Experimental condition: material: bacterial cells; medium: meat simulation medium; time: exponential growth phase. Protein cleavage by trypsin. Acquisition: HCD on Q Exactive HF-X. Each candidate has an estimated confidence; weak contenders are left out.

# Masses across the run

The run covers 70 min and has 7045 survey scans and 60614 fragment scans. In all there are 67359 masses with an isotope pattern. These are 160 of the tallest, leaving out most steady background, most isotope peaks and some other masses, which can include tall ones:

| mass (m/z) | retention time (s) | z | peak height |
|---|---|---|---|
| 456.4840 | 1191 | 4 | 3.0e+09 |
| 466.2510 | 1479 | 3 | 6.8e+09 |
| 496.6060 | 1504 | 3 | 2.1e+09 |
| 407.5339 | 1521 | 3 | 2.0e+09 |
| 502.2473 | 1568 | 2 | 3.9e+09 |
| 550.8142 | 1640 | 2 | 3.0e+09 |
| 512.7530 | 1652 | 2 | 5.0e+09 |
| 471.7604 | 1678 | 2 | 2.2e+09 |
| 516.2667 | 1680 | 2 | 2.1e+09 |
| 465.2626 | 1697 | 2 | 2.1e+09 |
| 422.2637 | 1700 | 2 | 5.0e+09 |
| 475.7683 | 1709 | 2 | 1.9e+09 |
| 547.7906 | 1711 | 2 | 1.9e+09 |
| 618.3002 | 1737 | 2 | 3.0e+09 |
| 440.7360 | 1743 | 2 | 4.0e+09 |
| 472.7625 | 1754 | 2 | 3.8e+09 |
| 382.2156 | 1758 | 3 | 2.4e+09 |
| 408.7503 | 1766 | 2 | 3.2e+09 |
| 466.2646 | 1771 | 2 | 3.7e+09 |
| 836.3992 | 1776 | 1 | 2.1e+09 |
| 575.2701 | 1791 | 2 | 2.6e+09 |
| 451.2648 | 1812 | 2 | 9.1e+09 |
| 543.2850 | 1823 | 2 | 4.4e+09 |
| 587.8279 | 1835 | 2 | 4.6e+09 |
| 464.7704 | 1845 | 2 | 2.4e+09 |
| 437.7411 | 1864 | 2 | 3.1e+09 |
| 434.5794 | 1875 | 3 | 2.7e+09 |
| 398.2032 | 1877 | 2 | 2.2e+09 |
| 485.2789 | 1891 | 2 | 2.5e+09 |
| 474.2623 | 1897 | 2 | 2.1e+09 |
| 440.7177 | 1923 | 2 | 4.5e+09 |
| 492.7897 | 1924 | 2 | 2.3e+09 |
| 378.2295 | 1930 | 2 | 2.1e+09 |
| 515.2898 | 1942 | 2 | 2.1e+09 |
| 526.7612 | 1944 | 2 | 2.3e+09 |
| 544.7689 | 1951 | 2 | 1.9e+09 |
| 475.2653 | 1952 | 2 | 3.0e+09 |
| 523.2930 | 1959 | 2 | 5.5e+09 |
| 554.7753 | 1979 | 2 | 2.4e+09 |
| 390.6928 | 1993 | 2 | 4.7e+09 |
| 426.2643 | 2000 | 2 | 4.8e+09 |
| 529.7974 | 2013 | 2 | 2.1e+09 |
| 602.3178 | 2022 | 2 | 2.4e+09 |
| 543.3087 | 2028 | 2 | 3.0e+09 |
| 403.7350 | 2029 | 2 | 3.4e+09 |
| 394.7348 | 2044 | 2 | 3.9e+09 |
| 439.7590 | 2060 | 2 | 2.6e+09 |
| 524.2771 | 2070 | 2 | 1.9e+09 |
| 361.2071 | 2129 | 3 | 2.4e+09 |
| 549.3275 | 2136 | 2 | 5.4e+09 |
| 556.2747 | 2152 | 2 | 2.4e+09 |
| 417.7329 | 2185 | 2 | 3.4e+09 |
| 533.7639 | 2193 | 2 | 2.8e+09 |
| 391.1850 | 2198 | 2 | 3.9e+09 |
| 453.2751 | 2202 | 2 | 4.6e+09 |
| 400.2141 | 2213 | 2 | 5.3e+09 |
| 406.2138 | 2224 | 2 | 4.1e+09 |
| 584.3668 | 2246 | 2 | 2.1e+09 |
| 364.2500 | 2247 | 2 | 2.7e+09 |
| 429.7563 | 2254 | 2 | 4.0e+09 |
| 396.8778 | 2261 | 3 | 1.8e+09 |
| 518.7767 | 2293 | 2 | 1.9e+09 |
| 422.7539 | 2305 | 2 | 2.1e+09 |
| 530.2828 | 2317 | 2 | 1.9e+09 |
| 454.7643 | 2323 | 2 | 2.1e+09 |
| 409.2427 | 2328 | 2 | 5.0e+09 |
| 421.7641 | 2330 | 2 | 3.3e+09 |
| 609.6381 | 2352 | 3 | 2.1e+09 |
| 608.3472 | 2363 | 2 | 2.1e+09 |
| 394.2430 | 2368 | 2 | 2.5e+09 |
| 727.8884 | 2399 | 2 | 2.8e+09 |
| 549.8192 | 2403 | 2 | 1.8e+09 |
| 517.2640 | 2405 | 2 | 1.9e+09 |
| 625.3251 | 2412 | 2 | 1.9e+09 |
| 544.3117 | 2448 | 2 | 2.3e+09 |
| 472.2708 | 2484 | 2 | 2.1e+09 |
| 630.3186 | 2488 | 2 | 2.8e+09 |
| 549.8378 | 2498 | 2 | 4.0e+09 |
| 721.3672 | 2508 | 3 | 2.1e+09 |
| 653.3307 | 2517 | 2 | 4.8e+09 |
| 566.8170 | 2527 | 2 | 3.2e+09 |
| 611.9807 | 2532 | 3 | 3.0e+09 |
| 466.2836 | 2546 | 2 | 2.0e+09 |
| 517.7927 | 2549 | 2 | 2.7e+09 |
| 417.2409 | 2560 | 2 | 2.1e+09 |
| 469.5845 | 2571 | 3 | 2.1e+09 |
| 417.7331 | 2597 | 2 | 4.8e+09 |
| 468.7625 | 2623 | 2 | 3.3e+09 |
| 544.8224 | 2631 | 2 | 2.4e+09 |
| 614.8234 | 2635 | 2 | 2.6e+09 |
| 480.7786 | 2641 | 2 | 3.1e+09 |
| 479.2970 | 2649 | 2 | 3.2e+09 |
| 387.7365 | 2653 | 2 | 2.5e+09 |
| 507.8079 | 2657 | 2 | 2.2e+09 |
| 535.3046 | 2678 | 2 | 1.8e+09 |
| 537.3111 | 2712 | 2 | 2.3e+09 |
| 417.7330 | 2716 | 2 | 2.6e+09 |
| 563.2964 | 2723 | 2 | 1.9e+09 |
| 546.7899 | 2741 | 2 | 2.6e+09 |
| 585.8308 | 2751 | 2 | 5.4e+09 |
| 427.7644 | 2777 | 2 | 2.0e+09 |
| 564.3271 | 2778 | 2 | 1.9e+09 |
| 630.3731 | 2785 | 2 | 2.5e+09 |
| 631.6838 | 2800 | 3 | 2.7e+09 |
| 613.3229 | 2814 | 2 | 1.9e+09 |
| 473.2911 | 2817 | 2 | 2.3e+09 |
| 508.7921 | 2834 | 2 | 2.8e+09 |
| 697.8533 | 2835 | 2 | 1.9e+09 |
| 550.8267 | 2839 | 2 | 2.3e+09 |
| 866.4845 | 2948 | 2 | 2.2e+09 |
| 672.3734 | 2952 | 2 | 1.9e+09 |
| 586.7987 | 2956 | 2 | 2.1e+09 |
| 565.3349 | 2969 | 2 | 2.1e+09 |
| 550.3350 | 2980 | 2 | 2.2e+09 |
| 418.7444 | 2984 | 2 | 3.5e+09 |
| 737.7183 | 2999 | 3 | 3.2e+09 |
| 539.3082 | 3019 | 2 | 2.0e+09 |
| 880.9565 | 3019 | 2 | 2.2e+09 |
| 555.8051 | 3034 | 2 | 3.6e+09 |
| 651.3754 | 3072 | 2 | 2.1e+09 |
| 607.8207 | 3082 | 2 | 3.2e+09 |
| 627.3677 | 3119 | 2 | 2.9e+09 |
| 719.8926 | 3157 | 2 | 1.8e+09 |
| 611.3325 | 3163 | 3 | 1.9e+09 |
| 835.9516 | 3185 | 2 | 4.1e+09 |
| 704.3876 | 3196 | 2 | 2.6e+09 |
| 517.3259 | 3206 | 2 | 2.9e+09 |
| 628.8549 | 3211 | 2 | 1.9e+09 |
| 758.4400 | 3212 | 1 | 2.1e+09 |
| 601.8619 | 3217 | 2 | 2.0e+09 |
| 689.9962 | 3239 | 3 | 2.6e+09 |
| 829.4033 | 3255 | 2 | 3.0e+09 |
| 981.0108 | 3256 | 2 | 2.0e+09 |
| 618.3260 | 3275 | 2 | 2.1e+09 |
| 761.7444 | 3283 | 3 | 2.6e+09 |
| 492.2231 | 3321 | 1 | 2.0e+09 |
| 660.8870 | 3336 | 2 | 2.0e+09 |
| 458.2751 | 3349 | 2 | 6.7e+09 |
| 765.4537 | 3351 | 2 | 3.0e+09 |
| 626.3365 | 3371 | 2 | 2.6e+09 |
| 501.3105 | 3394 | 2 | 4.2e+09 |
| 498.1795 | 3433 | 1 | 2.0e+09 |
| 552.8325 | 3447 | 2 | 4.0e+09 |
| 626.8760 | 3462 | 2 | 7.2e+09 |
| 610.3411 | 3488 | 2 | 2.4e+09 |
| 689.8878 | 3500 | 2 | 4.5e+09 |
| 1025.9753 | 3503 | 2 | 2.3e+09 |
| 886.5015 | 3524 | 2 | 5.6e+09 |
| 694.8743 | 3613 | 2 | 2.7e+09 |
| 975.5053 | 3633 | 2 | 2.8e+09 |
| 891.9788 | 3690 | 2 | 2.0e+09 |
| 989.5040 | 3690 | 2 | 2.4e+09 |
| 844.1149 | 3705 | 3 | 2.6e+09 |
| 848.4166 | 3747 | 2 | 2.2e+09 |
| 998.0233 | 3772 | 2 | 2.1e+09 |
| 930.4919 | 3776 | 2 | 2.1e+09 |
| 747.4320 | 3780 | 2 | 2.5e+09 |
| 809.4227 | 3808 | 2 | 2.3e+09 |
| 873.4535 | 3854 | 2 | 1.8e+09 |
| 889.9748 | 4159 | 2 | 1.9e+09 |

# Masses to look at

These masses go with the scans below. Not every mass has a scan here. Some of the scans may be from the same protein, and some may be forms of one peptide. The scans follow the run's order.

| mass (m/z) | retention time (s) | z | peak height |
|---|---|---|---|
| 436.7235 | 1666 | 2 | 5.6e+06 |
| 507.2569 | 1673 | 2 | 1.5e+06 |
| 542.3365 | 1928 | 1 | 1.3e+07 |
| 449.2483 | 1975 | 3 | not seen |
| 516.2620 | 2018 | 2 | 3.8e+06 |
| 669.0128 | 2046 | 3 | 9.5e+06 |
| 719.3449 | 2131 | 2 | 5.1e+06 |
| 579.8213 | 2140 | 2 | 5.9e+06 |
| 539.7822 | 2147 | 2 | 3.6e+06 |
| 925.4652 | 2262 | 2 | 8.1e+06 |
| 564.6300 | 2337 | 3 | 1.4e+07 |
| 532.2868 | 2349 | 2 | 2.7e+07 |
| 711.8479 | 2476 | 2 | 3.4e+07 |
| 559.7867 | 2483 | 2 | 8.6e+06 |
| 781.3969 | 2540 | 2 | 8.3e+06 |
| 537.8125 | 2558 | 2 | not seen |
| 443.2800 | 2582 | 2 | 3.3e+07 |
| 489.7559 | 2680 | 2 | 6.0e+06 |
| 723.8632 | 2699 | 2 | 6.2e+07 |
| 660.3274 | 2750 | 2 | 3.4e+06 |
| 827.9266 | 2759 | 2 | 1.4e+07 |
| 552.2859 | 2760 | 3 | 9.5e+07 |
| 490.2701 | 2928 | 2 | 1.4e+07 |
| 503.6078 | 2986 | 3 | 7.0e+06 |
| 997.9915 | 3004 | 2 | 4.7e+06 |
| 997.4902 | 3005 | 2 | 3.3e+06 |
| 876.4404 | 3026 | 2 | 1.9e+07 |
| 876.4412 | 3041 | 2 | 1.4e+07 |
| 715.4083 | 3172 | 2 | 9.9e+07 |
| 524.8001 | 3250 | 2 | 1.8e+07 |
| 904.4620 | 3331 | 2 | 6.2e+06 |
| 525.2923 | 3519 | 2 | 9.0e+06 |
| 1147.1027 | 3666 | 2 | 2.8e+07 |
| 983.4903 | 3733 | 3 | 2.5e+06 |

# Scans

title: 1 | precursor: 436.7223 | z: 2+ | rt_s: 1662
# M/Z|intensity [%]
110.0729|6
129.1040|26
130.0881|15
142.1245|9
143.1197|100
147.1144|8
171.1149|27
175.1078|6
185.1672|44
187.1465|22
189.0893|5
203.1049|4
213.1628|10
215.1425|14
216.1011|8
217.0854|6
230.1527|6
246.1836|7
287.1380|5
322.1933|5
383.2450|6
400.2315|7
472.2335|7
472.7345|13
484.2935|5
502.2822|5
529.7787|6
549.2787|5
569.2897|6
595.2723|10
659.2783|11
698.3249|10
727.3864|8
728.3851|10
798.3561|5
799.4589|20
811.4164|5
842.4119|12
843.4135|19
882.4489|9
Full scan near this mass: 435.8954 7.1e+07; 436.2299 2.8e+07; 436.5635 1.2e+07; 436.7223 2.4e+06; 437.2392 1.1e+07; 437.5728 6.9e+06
Fragment ions: none
Sequence: no confident match

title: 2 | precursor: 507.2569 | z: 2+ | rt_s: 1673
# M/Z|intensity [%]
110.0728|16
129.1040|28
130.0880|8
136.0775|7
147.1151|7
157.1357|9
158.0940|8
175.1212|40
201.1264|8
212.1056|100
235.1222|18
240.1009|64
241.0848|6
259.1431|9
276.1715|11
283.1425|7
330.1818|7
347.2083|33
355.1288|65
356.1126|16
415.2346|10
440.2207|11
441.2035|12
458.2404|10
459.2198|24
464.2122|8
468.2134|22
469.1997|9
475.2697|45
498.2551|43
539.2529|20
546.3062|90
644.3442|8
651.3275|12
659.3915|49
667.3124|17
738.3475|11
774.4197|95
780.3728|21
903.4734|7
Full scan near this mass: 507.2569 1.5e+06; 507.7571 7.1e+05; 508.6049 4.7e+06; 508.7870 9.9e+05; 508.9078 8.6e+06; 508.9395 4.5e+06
Fragment ions: none
Sequence: not identified

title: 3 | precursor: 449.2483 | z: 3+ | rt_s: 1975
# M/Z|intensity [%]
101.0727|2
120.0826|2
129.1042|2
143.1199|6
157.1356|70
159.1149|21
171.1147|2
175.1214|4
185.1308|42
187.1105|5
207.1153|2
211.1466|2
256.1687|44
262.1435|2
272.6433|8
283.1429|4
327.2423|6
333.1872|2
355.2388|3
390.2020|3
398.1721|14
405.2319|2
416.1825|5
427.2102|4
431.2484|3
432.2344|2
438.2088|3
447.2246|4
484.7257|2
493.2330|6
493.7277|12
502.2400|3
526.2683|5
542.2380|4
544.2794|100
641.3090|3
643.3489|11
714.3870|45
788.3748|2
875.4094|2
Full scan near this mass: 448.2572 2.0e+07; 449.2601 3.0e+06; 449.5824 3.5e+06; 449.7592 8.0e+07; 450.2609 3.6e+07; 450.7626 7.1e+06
Fragment ions: none
Sequence: no confident match

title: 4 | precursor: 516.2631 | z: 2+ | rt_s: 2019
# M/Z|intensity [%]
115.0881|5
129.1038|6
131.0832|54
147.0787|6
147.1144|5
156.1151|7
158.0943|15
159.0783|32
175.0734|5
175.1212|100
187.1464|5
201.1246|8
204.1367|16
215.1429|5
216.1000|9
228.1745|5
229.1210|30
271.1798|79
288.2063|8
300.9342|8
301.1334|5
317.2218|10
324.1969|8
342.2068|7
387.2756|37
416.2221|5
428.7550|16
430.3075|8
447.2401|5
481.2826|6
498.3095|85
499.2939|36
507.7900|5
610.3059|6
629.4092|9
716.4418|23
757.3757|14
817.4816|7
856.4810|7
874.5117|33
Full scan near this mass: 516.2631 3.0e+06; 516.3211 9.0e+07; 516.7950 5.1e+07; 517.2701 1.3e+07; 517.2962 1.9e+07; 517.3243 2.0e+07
Fragment ions:
* 147.1144 = y1+
* 447.2401 = y3+
* 610.3059 = y4+
* 757.3757 = y5+
* 175.0734 = b2+
* 129.1038 = y1-H2O+
* 147.0787 = a2+
Sequence: SSVFYHYK picked at isotope +1, probability 85%

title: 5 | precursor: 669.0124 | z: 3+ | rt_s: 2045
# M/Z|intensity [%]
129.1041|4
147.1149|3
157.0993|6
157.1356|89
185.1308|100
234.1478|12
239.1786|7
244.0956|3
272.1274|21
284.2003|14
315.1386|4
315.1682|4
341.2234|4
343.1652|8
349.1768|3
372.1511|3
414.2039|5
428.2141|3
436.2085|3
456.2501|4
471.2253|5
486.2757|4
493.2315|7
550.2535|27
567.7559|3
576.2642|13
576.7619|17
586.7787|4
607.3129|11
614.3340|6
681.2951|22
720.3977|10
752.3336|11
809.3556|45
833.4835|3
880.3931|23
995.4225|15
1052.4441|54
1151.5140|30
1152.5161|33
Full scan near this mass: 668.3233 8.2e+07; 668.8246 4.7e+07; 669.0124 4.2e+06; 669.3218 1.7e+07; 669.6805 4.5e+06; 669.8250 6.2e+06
Fragment ions:
* 147.1149 = y1+
* 607.3129 = y6+
* 720.3977 = y7+
* 833.4835 = y8+
* 486.2757 = b4+
* 614.3340 = b5+
* 586.7787 = b10++
* 129.1041 = y1-H2O+
Sequence: RTDLQQNDNSLITSNSAK, probability 90%
Looks chimeric with: AIVGDAGAMGGSDSK (2+, m/z 668.32): b2+ 185.1308, y2+ 234.1478, b3+ 284.2003, b4+ 341.2234, y3+ 349.1768, y4+ 436.2085, b5+ 456.2501, y5+ 493.2315, y6+ 550.2535, y7+ 681.2951, y8+ 752.3336, y9+ 809.3556, y10+ 880.3931, y11+ 995.4225, y12+ 1052.4441, y13+ 1151.5140

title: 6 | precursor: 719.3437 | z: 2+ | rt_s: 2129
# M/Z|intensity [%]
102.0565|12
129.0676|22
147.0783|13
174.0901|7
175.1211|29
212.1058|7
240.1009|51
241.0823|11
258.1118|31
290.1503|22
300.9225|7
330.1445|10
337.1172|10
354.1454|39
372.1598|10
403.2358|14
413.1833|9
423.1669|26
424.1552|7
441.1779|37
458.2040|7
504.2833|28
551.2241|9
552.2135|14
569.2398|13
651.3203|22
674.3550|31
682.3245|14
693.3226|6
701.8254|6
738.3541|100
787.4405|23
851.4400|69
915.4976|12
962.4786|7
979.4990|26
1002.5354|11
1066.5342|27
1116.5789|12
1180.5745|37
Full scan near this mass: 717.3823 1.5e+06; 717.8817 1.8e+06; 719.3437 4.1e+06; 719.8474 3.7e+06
Fragment ions:
* 175.1211 = y1+
* 290.1503 = y2+
* 403.2358 = y3+
* 504.2833 = y4+
* 651.3203 = y5+
* 738.3541 = y6+
* 851.4400 = y7+
* 979.4990 = y8+
* 1066.5342 = y9+
* 1180.5745 = y10+
* 258.1118 = b2+
* 372.1598 = b3+
* 674.3550 = y6-CH4SO+
* 787.4405 = y7-CH4SO+
* 915.4976 = y8-CH4SO+
* 962.4786 = y8-NH3+
* 1002.5354 = y9-CH4SO+
* 1116.5789 = y10-CH4SO+
* 240.1009 = b2-H2O+
* 241.0823 = b2-NH3+
* 354.1454 = b3-H2O+
* 441.1779 = b4-H2O+
* 569.2398 = b5-H2O+
* 682.3245 = b6-H2O+
* 102.0565 = a1+
* 330.1445 = int(QNS)
* 458.2040 = int(QNSQ)
Sequence: EQNSQLSM(+15.99)TLDR, probability 99%

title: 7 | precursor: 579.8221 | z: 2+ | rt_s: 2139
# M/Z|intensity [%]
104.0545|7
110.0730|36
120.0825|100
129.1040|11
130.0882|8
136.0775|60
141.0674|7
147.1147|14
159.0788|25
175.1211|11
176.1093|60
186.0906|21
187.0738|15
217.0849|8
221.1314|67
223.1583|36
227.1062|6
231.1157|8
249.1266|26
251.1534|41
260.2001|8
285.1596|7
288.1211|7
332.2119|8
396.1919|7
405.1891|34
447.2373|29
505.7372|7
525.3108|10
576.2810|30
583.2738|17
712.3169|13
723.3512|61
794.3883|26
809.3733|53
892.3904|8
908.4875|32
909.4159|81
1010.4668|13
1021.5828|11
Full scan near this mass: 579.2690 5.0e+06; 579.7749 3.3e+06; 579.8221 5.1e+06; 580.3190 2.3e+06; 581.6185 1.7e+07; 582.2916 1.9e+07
Fragment ions:
* 147.1147 = y1+
* 260.2001 = y2+
* 908.4875 = y8+
* 251.1534 = b2+
* 130.0882 = y1-NH3+
* 332.2119 = b3-H2O+
* 223.1583 = a2+
* 104.0545 = imm. M
* 110.0730 = imm. H
Sequence: HLVTSETMLK, probability 90%

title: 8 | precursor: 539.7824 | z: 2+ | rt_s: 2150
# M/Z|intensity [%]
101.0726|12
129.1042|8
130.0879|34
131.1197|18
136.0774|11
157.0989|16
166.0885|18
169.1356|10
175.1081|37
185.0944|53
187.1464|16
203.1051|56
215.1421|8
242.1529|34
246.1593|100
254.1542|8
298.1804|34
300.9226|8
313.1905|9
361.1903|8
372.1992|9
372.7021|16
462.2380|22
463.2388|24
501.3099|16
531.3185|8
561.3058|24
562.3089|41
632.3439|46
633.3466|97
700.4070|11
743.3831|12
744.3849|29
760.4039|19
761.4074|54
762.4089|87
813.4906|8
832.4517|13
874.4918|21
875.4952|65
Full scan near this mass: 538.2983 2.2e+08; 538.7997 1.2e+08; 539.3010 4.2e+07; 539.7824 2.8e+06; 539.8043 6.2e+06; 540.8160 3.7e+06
Fragment ions:
* 832.4517 = y7+
* 130.0879 = y1-NH3+
Sequence: VM(+15.99)IENTDLK, probability 60%

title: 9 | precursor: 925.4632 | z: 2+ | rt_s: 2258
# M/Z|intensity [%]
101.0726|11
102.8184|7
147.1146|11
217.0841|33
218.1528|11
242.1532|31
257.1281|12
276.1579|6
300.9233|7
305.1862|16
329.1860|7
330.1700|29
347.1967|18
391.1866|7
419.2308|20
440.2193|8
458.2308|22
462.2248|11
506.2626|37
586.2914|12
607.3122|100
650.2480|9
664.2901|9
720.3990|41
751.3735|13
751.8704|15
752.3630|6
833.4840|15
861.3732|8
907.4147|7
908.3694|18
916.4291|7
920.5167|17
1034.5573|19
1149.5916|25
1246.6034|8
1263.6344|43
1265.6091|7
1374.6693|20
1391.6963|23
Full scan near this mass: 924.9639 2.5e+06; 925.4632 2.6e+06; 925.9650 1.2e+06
Fragment ions:
* 147.1146 = y1+
* 218.1528 = y2+
* 305.1862 = y3+
* 419.2308 = y4+
* 506.2626 = y5+
* 607.3122 = y6+
* 720.3990 = y7+
* 833.4840 = y8+
* 920.5167 = y9+
* 1034.5573 = y10+
* 1149.5916 = y11+
* 1263.6344 = y12+
* 1391.6963 = y13+
* 217.0841 = b2+
* 330.1700 = b3+
* 458.2308 = b4+
* 586.2914 = b5+
* 1246.6034 = y12-NH3+
* 1374.6693 = y13-NH3+
* 751.3735 = y14-H2O++
* 751.8704 = y14-NH3++
* 440.2193 = b4-H2O+
* 242.1532 = int(LQ)
* 257.1281 = int(QQ)
* 101.0726 = imm. Q
Sequence: TDLQQNDNSLITSNSAK picked at isotope +1, probability 99%

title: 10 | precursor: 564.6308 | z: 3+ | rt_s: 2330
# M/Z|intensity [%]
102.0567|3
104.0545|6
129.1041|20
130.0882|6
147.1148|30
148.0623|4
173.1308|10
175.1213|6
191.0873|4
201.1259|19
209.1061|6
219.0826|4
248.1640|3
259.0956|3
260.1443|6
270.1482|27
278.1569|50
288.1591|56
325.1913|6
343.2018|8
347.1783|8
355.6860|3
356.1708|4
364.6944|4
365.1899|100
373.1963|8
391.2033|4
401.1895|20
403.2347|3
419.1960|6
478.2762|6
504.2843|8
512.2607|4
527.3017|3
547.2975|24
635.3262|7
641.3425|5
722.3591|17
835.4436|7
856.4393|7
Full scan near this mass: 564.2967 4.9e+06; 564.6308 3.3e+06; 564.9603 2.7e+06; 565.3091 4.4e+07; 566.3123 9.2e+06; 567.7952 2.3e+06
Fragment ions:
* 175.1213 = y1+
* 403.2347 = y3+
* 504.2843 = y4+
* 635.3262 = y5+
* 722.3591 = y6+
* 835.4436 = y7+
* 527.3017 = b4+
* 641.3425 = b5+
* 364.6944 = b6++
* 856.4393 = b7+
* 355.6860 = b6-H2O++
* 102.0567 = imm. E
* 104.0545 = imm. M
Sequence: LREQNSQLSMTLDR picked at isotope +1, probability 99%

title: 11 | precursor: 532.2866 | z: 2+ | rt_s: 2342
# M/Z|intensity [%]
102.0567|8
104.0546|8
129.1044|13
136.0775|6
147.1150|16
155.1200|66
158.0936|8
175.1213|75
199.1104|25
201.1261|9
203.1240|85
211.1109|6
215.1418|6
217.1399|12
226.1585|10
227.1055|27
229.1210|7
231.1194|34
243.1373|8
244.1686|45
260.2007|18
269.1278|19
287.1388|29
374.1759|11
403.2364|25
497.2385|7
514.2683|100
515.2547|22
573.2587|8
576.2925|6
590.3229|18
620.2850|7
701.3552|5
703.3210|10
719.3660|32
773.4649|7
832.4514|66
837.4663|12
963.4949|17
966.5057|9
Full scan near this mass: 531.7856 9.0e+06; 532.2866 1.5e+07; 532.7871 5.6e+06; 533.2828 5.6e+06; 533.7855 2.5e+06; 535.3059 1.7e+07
Fragment ions:
* 147.1150 = y1+
* 260.2007 = y2+
* 590.3229 = y5+
* 719.3660 = y6+
* 832.4514 = y7+
* 963.4949 = y8+
* 231.1194 = b2+
* 129.1044 = y1-H2O+
* 701.3552 = y6-H2O+
* 203.1240 = a2+
* 102.0567 = imm. E
* 104.0546 = imm. M
Sequence: VMIENTDLK picked at isotope +1, probability 99%

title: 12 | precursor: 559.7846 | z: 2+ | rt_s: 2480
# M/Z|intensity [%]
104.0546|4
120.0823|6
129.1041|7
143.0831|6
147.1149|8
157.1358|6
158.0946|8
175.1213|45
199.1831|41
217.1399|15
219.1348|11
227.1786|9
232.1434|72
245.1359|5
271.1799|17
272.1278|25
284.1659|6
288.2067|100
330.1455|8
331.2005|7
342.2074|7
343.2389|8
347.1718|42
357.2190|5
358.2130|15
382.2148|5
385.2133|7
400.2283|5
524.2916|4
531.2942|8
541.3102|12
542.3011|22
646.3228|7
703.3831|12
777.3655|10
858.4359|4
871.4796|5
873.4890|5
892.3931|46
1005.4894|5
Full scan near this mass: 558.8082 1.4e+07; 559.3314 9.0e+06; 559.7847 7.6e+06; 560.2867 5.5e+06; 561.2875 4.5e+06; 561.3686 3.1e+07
Fragment ions:
* 175.1213 = y1+
* 531.2942 = y4+
* 646.3228 = y5+
* 777.3655 = y6+
* 892.3931 = y7+
* 227.1786 = b2+
* 342.2074 = b3+
* 158.0946 = y1-NH3+
* 199.1831 = a2+
* 104.0546 = imm. M
Sequence: LIDMDEVQR, probability 99%

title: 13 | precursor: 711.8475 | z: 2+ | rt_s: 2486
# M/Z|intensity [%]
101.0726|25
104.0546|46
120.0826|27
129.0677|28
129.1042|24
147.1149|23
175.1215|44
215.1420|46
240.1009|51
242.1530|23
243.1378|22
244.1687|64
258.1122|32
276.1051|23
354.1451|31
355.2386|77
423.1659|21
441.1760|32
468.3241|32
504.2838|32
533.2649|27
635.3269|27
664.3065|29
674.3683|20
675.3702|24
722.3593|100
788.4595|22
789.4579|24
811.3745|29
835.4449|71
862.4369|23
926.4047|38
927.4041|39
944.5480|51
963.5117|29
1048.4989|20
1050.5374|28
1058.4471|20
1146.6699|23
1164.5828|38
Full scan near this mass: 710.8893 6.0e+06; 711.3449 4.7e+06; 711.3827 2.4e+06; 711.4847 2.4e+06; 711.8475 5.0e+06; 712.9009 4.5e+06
Fragment ions:
* 175.1215 = y1+
* 504.2838 = y4+
* 635.3269 = y5+
* 722.3593 = y6+
* 835.4449 = y7+
* 963.5117 = y8+
* 1050.5374 = y9+
* 1164.5828 = y10+
* 258.1122 = b2+
* 240.1009 = b2-H2O+
* 354.1451 = b3-H2O+
* 441.1760 = b4-H2O+
* 215.1420 = int(TL)
* 242.1530 = int(QL)
* 101.0726 = imm. Q
* 104.0546 = imm. M
Sequence: EQNSQLSMTLDR picked at isotope +1, probability 99%

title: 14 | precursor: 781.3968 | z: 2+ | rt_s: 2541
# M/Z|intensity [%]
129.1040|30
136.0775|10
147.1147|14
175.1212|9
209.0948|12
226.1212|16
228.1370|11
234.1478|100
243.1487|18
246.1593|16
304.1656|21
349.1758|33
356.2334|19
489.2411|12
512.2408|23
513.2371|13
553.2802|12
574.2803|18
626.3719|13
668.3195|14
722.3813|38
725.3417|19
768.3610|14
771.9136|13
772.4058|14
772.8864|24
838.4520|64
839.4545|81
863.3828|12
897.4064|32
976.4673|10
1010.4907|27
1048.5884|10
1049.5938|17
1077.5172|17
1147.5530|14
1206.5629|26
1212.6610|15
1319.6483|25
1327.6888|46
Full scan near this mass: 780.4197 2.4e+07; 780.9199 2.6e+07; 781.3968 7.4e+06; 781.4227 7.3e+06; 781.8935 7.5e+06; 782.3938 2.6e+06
Fragment ions:
* 175.1212 = y1+
* 304.1656 = y2+
* 863.3828 = y7+
* 976.4673 = y8+
* 1077.5172 = y9+
* 1206.5629 = y10+
* 1319.6483 = y11+
* 243.1487 = b2+
* 356.2334 = b3+
* 226.1212 = b2-NH3+
* 772.8864 = precursor-NH3++
Sequence: NKLETIDDITDER, probability 99%

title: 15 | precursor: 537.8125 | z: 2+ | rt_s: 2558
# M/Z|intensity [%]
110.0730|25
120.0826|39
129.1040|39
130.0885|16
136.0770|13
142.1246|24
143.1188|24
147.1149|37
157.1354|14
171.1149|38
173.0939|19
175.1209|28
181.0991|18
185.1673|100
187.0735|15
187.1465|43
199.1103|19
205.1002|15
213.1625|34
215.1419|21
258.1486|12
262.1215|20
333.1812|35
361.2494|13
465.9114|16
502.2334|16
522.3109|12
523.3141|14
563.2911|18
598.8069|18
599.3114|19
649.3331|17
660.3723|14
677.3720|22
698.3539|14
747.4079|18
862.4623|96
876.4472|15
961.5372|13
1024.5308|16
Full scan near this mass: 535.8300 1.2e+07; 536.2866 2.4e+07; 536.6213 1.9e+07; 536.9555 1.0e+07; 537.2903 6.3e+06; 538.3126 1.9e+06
Fragment ions:
* 147.1149 = y1+
* 361.2494 = y3+
* 862.4623 = y8+
* 961.5372 = y9+
* 213.1625 = b2+
* 129.1040 = y1-H2O+
* 130.0885 = y1-NH3+
* 185.1673 = a2+
* 258.1486 = int(VSA)
Sequence: IVSADIDTLK, probability 75%

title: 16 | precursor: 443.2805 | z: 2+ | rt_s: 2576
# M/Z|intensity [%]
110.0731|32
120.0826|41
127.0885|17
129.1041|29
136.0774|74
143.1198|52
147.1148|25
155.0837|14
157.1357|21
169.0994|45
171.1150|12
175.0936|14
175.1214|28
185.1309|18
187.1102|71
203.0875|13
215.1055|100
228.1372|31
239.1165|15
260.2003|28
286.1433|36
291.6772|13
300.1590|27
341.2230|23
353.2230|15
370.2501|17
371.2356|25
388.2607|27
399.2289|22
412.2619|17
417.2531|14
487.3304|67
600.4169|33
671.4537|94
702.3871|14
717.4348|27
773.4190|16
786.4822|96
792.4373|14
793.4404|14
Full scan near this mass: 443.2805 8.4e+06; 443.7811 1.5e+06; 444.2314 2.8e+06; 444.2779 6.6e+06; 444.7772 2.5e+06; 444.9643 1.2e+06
Fragment ions:
* 147.1148 = y1+
* 260.2003 = y2+
* 388.2607 = y3+
* 487.3304 = y4+
* 600.4169 = y5+
* 671.4537 = y6+
* 786.4822 = y7+
* 215.1055 = b2+
* 286.1433 = b3+
* 399.2289 = b4+
* 129.1041 = y1-H2O+
* 370.2501 = y3-H2O+
* 371.2356 = y3-NH3+
* 187.1102 = a2+
* 157.1357 = int(AL-CO)
* 185.1309 = int(AL)
* 228.1372 = int(VQ)
* 300.1590 = int(DAL)
* 341.2230 = int(LVQ)
* 412.2619 = int(ALVQ)
Sequence: VDALVQIK, probability 99%

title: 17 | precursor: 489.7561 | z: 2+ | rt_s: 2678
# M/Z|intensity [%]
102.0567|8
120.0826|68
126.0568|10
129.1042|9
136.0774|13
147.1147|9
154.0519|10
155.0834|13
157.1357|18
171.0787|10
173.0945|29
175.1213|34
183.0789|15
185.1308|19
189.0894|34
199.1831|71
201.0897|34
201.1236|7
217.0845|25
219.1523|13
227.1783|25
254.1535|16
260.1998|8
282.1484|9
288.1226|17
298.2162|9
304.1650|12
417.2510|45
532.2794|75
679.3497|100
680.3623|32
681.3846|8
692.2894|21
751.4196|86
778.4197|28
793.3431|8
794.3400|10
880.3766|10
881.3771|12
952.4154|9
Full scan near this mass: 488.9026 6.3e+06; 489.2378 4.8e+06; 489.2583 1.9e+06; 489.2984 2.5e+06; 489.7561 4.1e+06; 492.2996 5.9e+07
Fragment ions:
* 175.1213 = y1+
* 304.1650 = y2+
* 417.2510 = y3+
* 532.2794 = y4+
* 679.3497 = y5+
* 778.4197 = y6+
* 201.0897 = b2+
* 183.0789 = b2-H2O+
* 282.1484 = b3-H2O+
* 102.0567 = a1+
* 173.0945 = a2+
* 120.0826 = imm. F
Sequence: EAVFDIER, probability 99%

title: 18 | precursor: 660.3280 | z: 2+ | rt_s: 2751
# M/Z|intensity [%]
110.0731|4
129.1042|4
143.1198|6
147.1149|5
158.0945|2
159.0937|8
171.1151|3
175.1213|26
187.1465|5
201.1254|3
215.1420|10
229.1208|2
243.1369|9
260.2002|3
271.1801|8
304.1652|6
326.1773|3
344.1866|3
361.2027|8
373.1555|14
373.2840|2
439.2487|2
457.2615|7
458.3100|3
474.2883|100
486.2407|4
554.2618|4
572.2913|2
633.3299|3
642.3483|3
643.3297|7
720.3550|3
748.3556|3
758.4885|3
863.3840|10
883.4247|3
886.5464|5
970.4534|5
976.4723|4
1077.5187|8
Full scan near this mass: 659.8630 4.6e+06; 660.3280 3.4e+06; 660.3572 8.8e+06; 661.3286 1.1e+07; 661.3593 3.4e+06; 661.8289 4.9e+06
Relative to scan 14, this peptide measures about 242.14 Da lighter. The peaks in common include that scan's y1+, y2+, y7+, y8+ and y9+.
Fragment ions:
* 175.1213 = y1+
* 304.1652 = y2+
* 633.3299 = y5+
* 748.3556 = y6+
* 863.3840 = y7+
* 976.4723 = y8+
* 1077.5187 = y9+
* 243.1369 = b2+
* 344.1866 = b3+
* 158.0945 = y1-NH3+
* 326.1773 = b3-H2O+
* 215.1420 = a2+
Sequence: LETIDDITDER, probability 99%

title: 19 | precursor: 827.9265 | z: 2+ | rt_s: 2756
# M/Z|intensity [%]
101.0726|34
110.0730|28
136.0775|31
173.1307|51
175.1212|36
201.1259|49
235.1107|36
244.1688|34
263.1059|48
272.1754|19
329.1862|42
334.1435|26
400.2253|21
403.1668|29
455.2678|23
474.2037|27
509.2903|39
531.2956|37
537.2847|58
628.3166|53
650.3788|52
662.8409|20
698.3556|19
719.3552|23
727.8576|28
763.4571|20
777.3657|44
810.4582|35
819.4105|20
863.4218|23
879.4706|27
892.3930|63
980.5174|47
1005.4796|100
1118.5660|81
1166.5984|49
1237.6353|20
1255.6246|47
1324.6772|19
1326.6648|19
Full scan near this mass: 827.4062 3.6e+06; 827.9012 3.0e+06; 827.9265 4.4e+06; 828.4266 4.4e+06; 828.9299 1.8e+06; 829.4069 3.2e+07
Relative to scan 12, this peptide measures about 536.28 Da heavier. The peaks in common include that scan's y1+, y4+, y6+ and y7+. Moved by the same mass: scan 12's b2+ to 763.4571 (b7+ here).
Fragment ions:
* 175.1212 = y1+
* 531.2956 = y4+
* 777.3657 = y6+
* 892.3930 = y7+
* 1005.4796 = y8+
* 1118.5660 = y9+
* 1255.6246 = y10+
* 628.3166 = y10++
* 1326.6648 = y11+
* 201.1259 = b2+
* 329.1862 = b3+
* 400.2253 = b4+
* 537.2847 = b5+
* 763.4571 = b7+
* 719.3552 = y12-NH3++
* 173.1307 = a2+
* 509.2903 = a5+
* 819.4105 = precursor-NH3++
* 101.0726 = imm. Q
* 110.0730 = imm. H
Sequence: SLQAHLIDMDEVQR, probability 99%

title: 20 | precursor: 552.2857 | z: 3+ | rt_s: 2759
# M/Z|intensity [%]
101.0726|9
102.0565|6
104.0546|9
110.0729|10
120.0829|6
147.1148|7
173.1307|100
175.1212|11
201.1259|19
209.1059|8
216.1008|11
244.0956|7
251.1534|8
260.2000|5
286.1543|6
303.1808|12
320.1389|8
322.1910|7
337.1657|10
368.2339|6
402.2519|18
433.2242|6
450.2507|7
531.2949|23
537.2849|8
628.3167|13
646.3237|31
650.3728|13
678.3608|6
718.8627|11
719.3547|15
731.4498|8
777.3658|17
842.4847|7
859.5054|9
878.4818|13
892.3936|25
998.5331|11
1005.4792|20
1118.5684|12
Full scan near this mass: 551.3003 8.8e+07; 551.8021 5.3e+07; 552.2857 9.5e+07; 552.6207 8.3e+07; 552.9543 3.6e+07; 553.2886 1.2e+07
Same neutral mass as scan 19, in a different charge state and at about the same time. Shared peaks include scan 19's b5+, y1+, y4+, y6+, y7+, y8+, y9+ and y10++.
Fragment ions:
* 175.1212 = y1+
* 303.1808 = y2+
* 402.2519 = y3+
* 531.2949 = y4+
* 646.3237 = y5+
* 777.3658 = y6+
* 892.3936 = y7+
* 1005.4792 = y8+
* 1118.5684 = y9+
* 628.3167 = y10++
* 201.1259 = b2+
* 537.2849 = b5+
* 650.3728 = b6+
* 878.4818 = b8+
* 286.1543 = y2-NH3+
* 718.8627 = y12-H2O++
* 719.3547 = y12-NH3++
* 173.1307 = a2+
* 209.1059 = int(AH)
* 251.1534 = int(HL)
* 322.1910 = int(AHL)
* 337.1657 = int(QAH)
* 450.2507 = int(LQAH)
* 101.0726 = imm. Q
* 102.0565 = imm. E
* 104.0546 = imm. M
* 110.0729 = imm. H
Sequence: SLQAHLIDMDEVQR, probability 99%

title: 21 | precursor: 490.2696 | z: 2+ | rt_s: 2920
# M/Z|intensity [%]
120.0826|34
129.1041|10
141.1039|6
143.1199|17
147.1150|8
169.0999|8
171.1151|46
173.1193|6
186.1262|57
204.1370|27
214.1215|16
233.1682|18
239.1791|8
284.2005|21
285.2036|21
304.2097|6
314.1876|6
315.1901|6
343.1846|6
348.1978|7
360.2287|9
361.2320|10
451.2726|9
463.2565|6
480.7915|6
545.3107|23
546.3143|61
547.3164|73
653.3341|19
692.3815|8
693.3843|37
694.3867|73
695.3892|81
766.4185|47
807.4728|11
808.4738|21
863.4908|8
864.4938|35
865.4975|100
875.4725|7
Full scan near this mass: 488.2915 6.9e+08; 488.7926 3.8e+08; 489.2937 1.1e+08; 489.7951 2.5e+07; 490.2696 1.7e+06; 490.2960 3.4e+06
Fragment ions:
* 451.2726 = y3+
* 653.3341 = y5+
* 766.4185 = y6+
* 214.1215 = b2+
* 186.1262 = a2+
Sequence: NVLSDLYR, probability 90%

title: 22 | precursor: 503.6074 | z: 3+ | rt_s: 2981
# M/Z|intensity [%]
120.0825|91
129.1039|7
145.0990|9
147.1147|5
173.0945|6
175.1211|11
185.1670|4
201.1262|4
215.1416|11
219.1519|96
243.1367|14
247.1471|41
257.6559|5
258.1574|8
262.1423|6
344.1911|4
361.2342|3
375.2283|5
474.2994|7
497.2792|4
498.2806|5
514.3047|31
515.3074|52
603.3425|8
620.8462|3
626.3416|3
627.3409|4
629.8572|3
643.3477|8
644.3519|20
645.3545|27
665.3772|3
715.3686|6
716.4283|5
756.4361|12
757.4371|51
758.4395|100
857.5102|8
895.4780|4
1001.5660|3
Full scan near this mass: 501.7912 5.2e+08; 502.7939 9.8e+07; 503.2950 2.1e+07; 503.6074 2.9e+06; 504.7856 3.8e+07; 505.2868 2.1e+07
Fragment ions: none
Sequence: unknown

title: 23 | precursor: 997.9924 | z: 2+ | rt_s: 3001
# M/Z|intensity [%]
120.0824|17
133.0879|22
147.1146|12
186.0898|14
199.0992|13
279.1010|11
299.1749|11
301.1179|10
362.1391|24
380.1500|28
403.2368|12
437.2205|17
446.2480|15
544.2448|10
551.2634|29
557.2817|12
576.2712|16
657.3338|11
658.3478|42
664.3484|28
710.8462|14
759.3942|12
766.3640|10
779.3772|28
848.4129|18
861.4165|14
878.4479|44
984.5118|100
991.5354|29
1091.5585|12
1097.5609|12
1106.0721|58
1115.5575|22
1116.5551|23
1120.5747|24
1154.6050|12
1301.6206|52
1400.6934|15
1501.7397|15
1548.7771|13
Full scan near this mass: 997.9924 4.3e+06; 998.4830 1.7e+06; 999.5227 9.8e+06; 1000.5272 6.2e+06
Fragment ions:
* 147.1146 = y1+
* 658.3478 = y6+
* 759.3942 = y7+
* 984.5118 = y10+
* 1115.5575 = y11+
* 1301.6206 = y13+
* 1400.6934 = y14+
* 1501.7397 = y15+
* 279.1010 = b2+
* 380.1500 = b3+
* 362.1391 = b3-H2O+
* 576.2712 = b5-H2O+
* 861.4165 = b8-H2O+
* 1116.5551 = y11+ isotope
Sequence: YDTITVGEMPGATPDDAIK picked at isotope +1, probability 99%

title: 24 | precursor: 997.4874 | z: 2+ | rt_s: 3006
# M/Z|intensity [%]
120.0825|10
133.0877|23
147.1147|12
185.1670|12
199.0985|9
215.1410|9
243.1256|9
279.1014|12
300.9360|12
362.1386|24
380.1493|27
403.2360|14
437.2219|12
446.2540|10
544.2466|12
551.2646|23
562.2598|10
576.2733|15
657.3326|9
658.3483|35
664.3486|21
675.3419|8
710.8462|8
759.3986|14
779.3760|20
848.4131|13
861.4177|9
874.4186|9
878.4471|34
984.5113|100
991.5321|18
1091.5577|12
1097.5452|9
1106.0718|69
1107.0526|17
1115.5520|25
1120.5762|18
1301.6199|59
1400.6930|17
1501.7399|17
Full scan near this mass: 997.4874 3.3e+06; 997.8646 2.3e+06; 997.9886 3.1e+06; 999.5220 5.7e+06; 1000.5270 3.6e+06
Fragment ions:
* 147.1147 = y1+
* 658.3483 = y6+
* 759.3986 = y7+
* 984.5113 = y10+
* 1115.5520 = y11+
* 1301.6199 = y13+
* 1400.6930 = y14+
* 1501.7399 = y15+
* 279.1014 = b2+
* 380.1493 = b3+
* 1097.5452 = y11-H2O+
* 362.1386 = b3-H2O+
* 576.2733 = b5-H2O+
* 675.3419 = b6-H2O+
* 861.4177 = b8-H2O+
* 215.1410 = int(TI)
Sequence: YDTITVGEMPGATPDDAIK, probability 99%

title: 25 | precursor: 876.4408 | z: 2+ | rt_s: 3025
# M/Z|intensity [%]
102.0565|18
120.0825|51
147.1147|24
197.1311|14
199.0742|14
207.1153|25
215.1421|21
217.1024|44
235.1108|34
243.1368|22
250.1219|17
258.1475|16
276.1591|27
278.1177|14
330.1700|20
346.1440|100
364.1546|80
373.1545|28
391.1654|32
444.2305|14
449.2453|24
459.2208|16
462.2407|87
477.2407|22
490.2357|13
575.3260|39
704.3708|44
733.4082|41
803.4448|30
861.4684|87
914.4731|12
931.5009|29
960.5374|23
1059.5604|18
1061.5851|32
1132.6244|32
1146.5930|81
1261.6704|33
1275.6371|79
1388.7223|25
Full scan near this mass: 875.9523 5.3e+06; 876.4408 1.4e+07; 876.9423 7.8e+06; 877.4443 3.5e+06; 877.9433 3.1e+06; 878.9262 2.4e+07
Fragment ions:
* 147.1147 = y1+
* 276.1591 = y2+
* 462.2407 = y3+
* 575.3260 = y4+
* 704.3708 = y5+
* 803.4448 = y6+
* 931.5009 = y7+
* 1059.5604 = y8+
* 1146.5930 = y9+
* 1275.6371 = y10+
* 1388.7223 = y11+
* 235.1108 = b2+
* 364.1546 = b3+
* 477.2407 = b4+
* 258.1475 = y2-H2O+
* 444.2305 = y3-H2O+
* 914.4731 = y7-NH3+
* 217.1024 = b2-H2O+
* 346.1440 = b3-H2O+
* 207.1153 = a2+
* 449.2453 = a4+
* 215.1421 = int(EI-CO)
* 243.1368 = int(EI)
* 330.1700 = int(SEI)
* 102.0565 = imm. E
* 120.0825 = imm. F
Sequence: FSEIESQQVEIWEK, probability 99%
Looks chimeric with: EFNVEATVGAPQVAYR (2+, m/z 875.95): b3+ 391.1654, b4+ 490.2357, y6+ 733.4082, y8+ 861.4684, y9+ 960.5374, y10+ 1061.5851, y11+ 1132.6244, y12+ 1261.6704

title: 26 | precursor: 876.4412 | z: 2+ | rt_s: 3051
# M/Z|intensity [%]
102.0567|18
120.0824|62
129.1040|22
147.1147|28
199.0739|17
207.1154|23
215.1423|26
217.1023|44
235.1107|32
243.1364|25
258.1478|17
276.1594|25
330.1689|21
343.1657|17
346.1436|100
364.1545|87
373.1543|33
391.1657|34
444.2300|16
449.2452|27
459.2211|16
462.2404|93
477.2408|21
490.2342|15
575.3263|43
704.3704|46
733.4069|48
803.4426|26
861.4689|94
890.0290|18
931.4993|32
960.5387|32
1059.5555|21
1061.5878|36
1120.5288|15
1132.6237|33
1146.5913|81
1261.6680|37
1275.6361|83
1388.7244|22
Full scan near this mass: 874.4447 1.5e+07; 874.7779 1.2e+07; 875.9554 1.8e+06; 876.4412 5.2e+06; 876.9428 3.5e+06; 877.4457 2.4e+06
The same precursor as scan 25 and at about the same time. Recurring here: that scan's y4+, y5+, y6+, y7+, y8+, y9+, y10+ and y11+.
Fragment ions:
* 147.1147 = y1+
* 276.1594 = y2+
* 462.2404 = y3+
* 575.3263 = y4+
* 704.3704 = y5+
* 803.4426 = y6+
* 931.4993 = y7+
* 1059.5555 = y8+
* 1146.5913 = y9+
* 1275.6361 = y10+
* 1388.7244 = y11+
* 235.1107 = b2+
* 364.1545 = b3+
* 477.2408 = b4+
* 129.1040 = y1-H2O+
* 258.1478 = y2-H2O+
* 444.2300 = y3-H2O+
* 217.1023 = b2-H2O+
* 346.1436 = b3-H2O+
* 207.1154 = a2+
* 449.2452 = a4+
* 215.1423 = int(EI-CO)
* 243.1364 = int(EI)
* 330.1689 = int(SEI)
* 102.0567 = imm. E
* 120.0824 = imm. F
Sequence: FSEIESQQVEIWEK, probability 99%

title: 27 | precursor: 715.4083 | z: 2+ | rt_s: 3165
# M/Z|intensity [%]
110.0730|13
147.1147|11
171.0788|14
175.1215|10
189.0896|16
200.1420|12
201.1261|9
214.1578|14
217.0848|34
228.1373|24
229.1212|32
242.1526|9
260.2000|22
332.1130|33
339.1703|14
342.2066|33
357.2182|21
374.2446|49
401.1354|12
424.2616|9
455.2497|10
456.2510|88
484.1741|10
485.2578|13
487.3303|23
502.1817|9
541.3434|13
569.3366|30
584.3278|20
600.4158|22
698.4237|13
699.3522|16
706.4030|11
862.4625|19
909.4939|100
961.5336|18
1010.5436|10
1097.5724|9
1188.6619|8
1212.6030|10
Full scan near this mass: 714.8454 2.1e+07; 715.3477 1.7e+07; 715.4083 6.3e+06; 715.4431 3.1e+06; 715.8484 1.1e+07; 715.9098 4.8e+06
Fragment ions:
* 147.1147 = y1+
* 260.2000 = y2+
* 862.4625 = y8+
* 961.5336 = y9+
* 1188.6619 = y11+
* 242.1526 = b2+
* 339.1703 = b3-NH3+
* 214.1578 = a2+
* 706.4030 = precursor-H2O++
Sequence: QLNIVSADIDTLK, probability 90%

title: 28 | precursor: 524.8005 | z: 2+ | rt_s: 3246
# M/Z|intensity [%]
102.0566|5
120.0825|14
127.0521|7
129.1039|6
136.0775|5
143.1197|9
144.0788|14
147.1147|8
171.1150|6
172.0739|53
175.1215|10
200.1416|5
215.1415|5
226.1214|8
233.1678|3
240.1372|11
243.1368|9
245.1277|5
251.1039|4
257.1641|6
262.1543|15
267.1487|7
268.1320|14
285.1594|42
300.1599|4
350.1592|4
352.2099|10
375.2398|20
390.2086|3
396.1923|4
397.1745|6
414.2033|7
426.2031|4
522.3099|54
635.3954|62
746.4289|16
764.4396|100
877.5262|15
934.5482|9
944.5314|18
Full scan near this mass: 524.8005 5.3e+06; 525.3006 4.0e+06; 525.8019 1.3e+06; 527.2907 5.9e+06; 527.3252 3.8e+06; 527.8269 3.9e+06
Fragment ions:
* 175.1215 = y1+
* 262.1543 = y2+
* 375.2398 = y3+
* 522.3099 = y4+
* 635.3954 = y5+
* 764.4396 = y6+
* 877.5262 = y7+
* 934.5482 = y8+
* 172.0739 = b2+
* 285.1594 = b3+
* 414.2033 = b4+
* 245.1277 = y2-NH3+
* 746.4289 = y6-H2O+
* 267.1487 = b3-H2O+
* 268.1320 = b3-NH3+
* 396.1923 = b4-H2O+
* 397.1745 = b4-NH3+
* 144.0788 = a2+
* 257.1641 = a3+
* 143.1197 = int(GL-CO)
* 171.1150 = int(GL)
* 215.1415 = int(LE-CO)
* 243.1368 = int(LE)
* 300.1599 = int(GLE)
* 390.2086 = int(ELF)
* 102.0566 = imm. E
* 120.0825 = imm. F
Sequence: NGLELFISR, probability 99%

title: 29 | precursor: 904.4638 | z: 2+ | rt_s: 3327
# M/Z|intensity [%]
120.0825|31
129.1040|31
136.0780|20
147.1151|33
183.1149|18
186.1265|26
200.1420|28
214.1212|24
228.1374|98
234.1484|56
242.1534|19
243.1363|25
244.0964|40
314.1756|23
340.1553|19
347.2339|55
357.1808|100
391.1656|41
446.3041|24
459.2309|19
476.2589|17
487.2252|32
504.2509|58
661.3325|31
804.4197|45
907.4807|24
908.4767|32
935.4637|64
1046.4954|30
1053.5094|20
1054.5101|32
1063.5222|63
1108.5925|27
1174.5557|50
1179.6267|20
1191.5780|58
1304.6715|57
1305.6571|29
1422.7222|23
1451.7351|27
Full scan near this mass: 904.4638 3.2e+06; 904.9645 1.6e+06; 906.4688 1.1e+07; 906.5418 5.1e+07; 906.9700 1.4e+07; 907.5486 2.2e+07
Fragment ions:
* 147.1151 = y1+
* 234.1484 = y2+
* 347.2339 = y3+
* 446.3041 = y4+
* 804.4197 = y7+
* 935.4637 = y8+
* 1063.5222 = y9+
* 1191.5780 = y10+
* 1304.6715 = y11+
* 1451.7351 = y12+
* 228.1374 = b2+
* 357.1808 = b3+
* 504.2509 = b4+
* 129.1040 = y1-H2O+
* 459.2309 = y8-H2O++
* 1046.4954 = y9-NH3+
* 1174.5557 = y10-NH3+
* 340.1553 = b3-NH3+
* 487.2252 = b4-NH3+
* 200.1420 = a2+
* 476.2589 = a4+
* 242.1534 = int(LQ)
* 244.0964 = int(NE)
* 391.1656 = int(NEF)
* 120.0825 = imm. F
Sequence: LNEFLQQMNDEVLSK, probability 99%

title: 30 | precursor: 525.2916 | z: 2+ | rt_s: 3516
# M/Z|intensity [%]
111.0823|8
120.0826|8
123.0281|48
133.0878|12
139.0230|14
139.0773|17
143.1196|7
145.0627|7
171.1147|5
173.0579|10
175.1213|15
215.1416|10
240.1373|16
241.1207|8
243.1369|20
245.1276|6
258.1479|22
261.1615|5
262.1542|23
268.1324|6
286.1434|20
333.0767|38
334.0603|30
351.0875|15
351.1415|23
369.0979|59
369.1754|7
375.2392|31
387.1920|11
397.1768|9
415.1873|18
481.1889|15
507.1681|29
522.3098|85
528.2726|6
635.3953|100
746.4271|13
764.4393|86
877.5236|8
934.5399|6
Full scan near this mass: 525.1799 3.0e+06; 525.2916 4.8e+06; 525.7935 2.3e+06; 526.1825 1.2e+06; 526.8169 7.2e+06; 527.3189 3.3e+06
Relative to scan 28, this peptide measures about 0.98 Da heavier. The peaks in common include that scan's y1+, y2+, y3+, y4+, y5+, y6+, y7+ and y8+. Moved by the same mass: that scan's b2+ to 173.0579, b3+ to 286.1434, b4+ to 415.1873.
Fragment ions:
* 175.1213 = y1+
* 262.1542 = y2+
* 375.2392 = y3+
* 522.3098 = y4+
* 635.3953 = y5+
* 764.4393 = y6+
* 877.5236 = y7+
* 934.5399 = y8+
* 173.0579 = b2+
* 286.1434 = b3+
* 415.1873 = b4+
* 528.2726 = b5+
* 245.1276 = y2-NH3+
* 746.4271 = y6-H2O+
* 268.1324 = b3-H2O+
* 397.1768 = b4-H2O+
* 145.0627 = a2+
* 258.1479 = a3+
* 387.1920 = a4+
* 143.1196 = int(GL-CO)
* 171.1147 = int(GL)
* 215.1416 = int(LE-CO)
* 243.1369 = int(LE)
* 261.1615 = int(LF)
* 120.0826 = imm. F
Sequence: N(+0.98)GLELFISR, probability 99%

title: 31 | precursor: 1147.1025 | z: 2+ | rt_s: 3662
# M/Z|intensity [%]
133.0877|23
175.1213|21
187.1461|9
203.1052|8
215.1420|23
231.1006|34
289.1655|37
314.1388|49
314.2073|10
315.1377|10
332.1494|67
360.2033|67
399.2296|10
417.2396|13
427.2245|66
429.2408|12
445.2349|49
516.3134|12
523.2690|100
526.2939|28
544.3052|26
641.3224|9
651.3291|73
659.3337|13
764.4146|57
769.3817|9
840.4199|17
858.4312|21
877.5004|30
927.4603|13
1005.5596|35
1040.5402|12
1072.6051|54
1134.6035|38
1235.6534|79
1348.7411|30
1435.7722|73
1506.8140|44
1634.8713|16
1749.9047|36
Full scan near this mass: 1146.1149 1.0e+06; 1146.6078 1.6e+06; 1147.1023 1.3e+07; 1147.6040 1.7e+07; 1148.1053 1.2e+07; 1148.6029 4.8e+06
Fragment ions:
* 175.1213 = y1+
* 289.1655 = y2+
* 360.2033 = y3+
* 523.2690 = y4+
* 651.3291 = y5+
* 764.4146 = y6+
* 877.5004 = y7+
* 1005.5596 = y8+
* 1134.6035 = y9+
* 1235.6534 = y10+
* 1348.7411 = y11+
* 1435.7722 = y12+
* 1506.8140 = y13+
* 1634.8713 = y14+
* 1749.9047 = y15+
* 231.1006 = b2+
* 332.1494 = b3+
* 445.2349 = b4+
* 544.3052 = b5+
* 659.3337 = b6+
* 858.4312 = b8+
* 314.1388 = b3-H2O+
* 427.2245 = b4-H2O+
* 526.2939 = b5-H2O+
* 641.3224 = b6-H2O+
* 769.3817 = b7-H2O+
* 840.4199 = b8-H2O+
* 927.4603 = b9-H2O+
* 1040.5402 = b10-H2O+
* 203.1052 = a2+
* 417.2396 = a4+
* 516.3134 = a5+
* 187.1461 = int(TL-CO)
* 215.1420 = int(TL)
* 429.2408 = int(TLVD)
Sequence: TETLVDQASLTEQLLQYANR, probability 99%

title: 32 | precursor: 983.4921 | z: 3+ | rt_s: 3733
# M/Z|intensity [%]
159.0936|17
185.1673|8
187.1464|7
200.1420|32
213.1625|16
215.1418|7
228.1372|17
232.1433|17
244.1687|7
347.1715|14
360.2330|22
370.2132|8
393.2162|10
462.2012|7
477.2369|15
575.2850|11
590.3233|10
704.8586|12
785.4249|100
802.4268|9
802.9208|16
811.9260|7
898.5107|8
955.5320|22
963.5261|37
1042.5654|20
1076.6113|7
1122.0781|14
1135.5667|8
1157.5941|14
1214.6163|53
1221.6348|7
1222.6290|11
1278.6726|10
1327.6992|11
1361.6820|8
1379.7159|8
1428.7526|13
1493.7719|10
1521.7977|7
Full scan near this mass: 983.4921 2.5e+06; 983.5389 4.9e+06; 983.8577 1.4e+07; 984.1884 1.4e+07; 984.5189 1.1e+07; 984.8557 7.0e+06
Fragment ions:
* 244.1687 = y4++
* 1122.0781 = y19++
* 228.1372 = b2+
* 200.1420 = a2+
Sequence: NINSNYGTMQDFEELLQQAHQLNLK, probability 60%

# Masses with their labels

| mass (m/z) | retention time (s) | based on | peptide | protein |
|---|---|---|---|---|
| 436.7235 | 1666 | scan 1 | no label | - |
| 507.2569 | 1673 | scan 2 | no label | - |
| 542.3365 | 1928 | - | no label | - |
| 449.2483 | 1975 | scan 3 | no label | - |
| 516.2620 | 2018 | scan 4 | SSVFYHYK picked at isotope +1 | Oligo-1,6-glucosidase (A0ABM9V0V2) |
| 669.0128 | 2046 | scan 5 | RTDLQQNDNSLITSNSAK | Adaptor protein MecA (A0A9Q3XSN9) |
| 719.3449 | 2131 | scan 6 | EQNSQLSM(+15.99)TLDR | ezrA |
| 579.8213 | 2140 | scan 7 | HLVTSETMLK | Oligo-1,6-glucosidase (A0ABM9V0V2) |
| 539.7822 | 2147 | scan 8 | VM(+15.99)IENTDLK (uncertain) | Adaptor protein MecA (A0A9Q3XSN9), if the peptide is right |
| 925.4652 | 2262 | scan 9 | TDLQQNDNSLITSNSAK picked at isotope +1 | Adaptor protein MecA (A0A9Q3XSN9) |
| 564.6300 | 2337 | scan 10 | LREQNSQLSMTLDR picked at isotope +1 | ezrA |
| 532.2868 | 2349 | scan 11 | VMIENTDLK picked at isotope +1 | Adaptor protein MecA (A0A9Q3XSN9) |
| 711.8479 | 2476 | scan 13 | EQNSQLSMTLDR picked at isotope +1 | ezrA |
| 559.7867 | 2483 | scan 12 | LIDMDEVQR | ezrA |
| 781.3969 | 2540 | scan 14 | NKLETIDDITDER | Adaptor protein MecA (A0A9Q3XSN9) |
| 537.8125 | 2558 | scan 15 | IVSADIDTLK (uncertain) | ezrA, if the peptide is right |
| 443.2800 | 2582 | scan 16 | VDALVQIK | Adaptor protein MecA (A0A9Q3XSN9) |
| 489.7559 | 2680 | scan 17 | EAVFDIER | Oligo-1,6-glucosidase (A0ABM9V0V2) |
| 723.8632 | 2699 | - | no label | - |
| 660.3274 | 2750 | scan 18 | LETIDDITDER | Adaptor protein MecA (A0A9Q3XSN9) |
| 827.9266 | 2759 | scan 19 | SLQAHLIDMDEVQR | ezrA |
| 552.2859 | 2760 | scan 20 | SLQAHLIDMDEVQR | ezrA |
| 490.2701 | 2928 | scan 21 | NVLSDLYR | Adaptor protein MecA (A0A9Q3XSN9) |
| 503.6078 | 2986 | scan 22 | no label | - |
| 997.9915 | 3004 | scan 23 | YDTITVGEMPGATPDDAIK picked at isotope +1 | Oligo-1,6-glucosidase (A0ABM9V0V2) |
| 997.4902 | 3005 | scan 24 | YDTITVGEMPGATPDDAIK | Oligo-1,6-glucosidase (A0ABM9V0V2) |
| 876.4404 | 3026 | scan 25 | FSEIESQQVEIWEK | ezrA |
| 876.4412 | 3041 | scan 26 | FSEIESQQVEIWEK | ezrA |
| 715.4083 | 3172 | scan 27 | QLNIVSADIDTLK | ezrA |
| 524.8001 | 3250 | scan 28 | NGLELFISR | Adaptor protein MecA (A0A9Q3XSN9) |
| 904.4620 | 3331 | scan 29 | LNEFLQQMNDEVLSK | Oligo-1,6-glucosidase (A0ABM9V0V2) |
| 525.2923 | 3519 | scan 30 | N(+0.98)GLELFISR | Adaptor protein MecA (A0A9Q3XSN9) |
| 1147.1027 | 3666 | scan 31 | TETLVDQASLTEQLLQYANR | ezrA |
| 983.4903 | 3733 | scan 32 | NINSNYGTMQDFEELLQQAHQLNLK (uncertain) | Oligo-1,6-glucosidase (A0ABM9V0V2), if the peptide is right |

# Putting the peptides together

- Scans 4, 7, 17, 23, 24 and 29: 5 peptides of Oligo-1,6-glucosidase (C122C_0655, A0ABM9V0V2). These scans cover residues 179-186, 232-265, 403-412 and 462-469 of its 556 residues. Scan 32 may belong here too.
- Scans 5, 9, 11, 14, 16, 18, 21, 28 and 30: 8 peptides of Adaptor protein MecA (C122C_2005, A0A9Q3XSN9). These scans cover residues 13-21, 69-77, 97-127, 164-171 and 223-230 of its 234 residues. Scan 8 may belong here too.
- Scans 6, 10, 12, 13, 19, 20, 25, 26, 27 and 31: 7 peptides of Septation ring formation regulator EzrA (ezrA, A0ABP2B9Y7). These scans cover residues 322-335, 392-405, 463-489 and 492-511 of its 570 residues. Scan 15 may belong here too.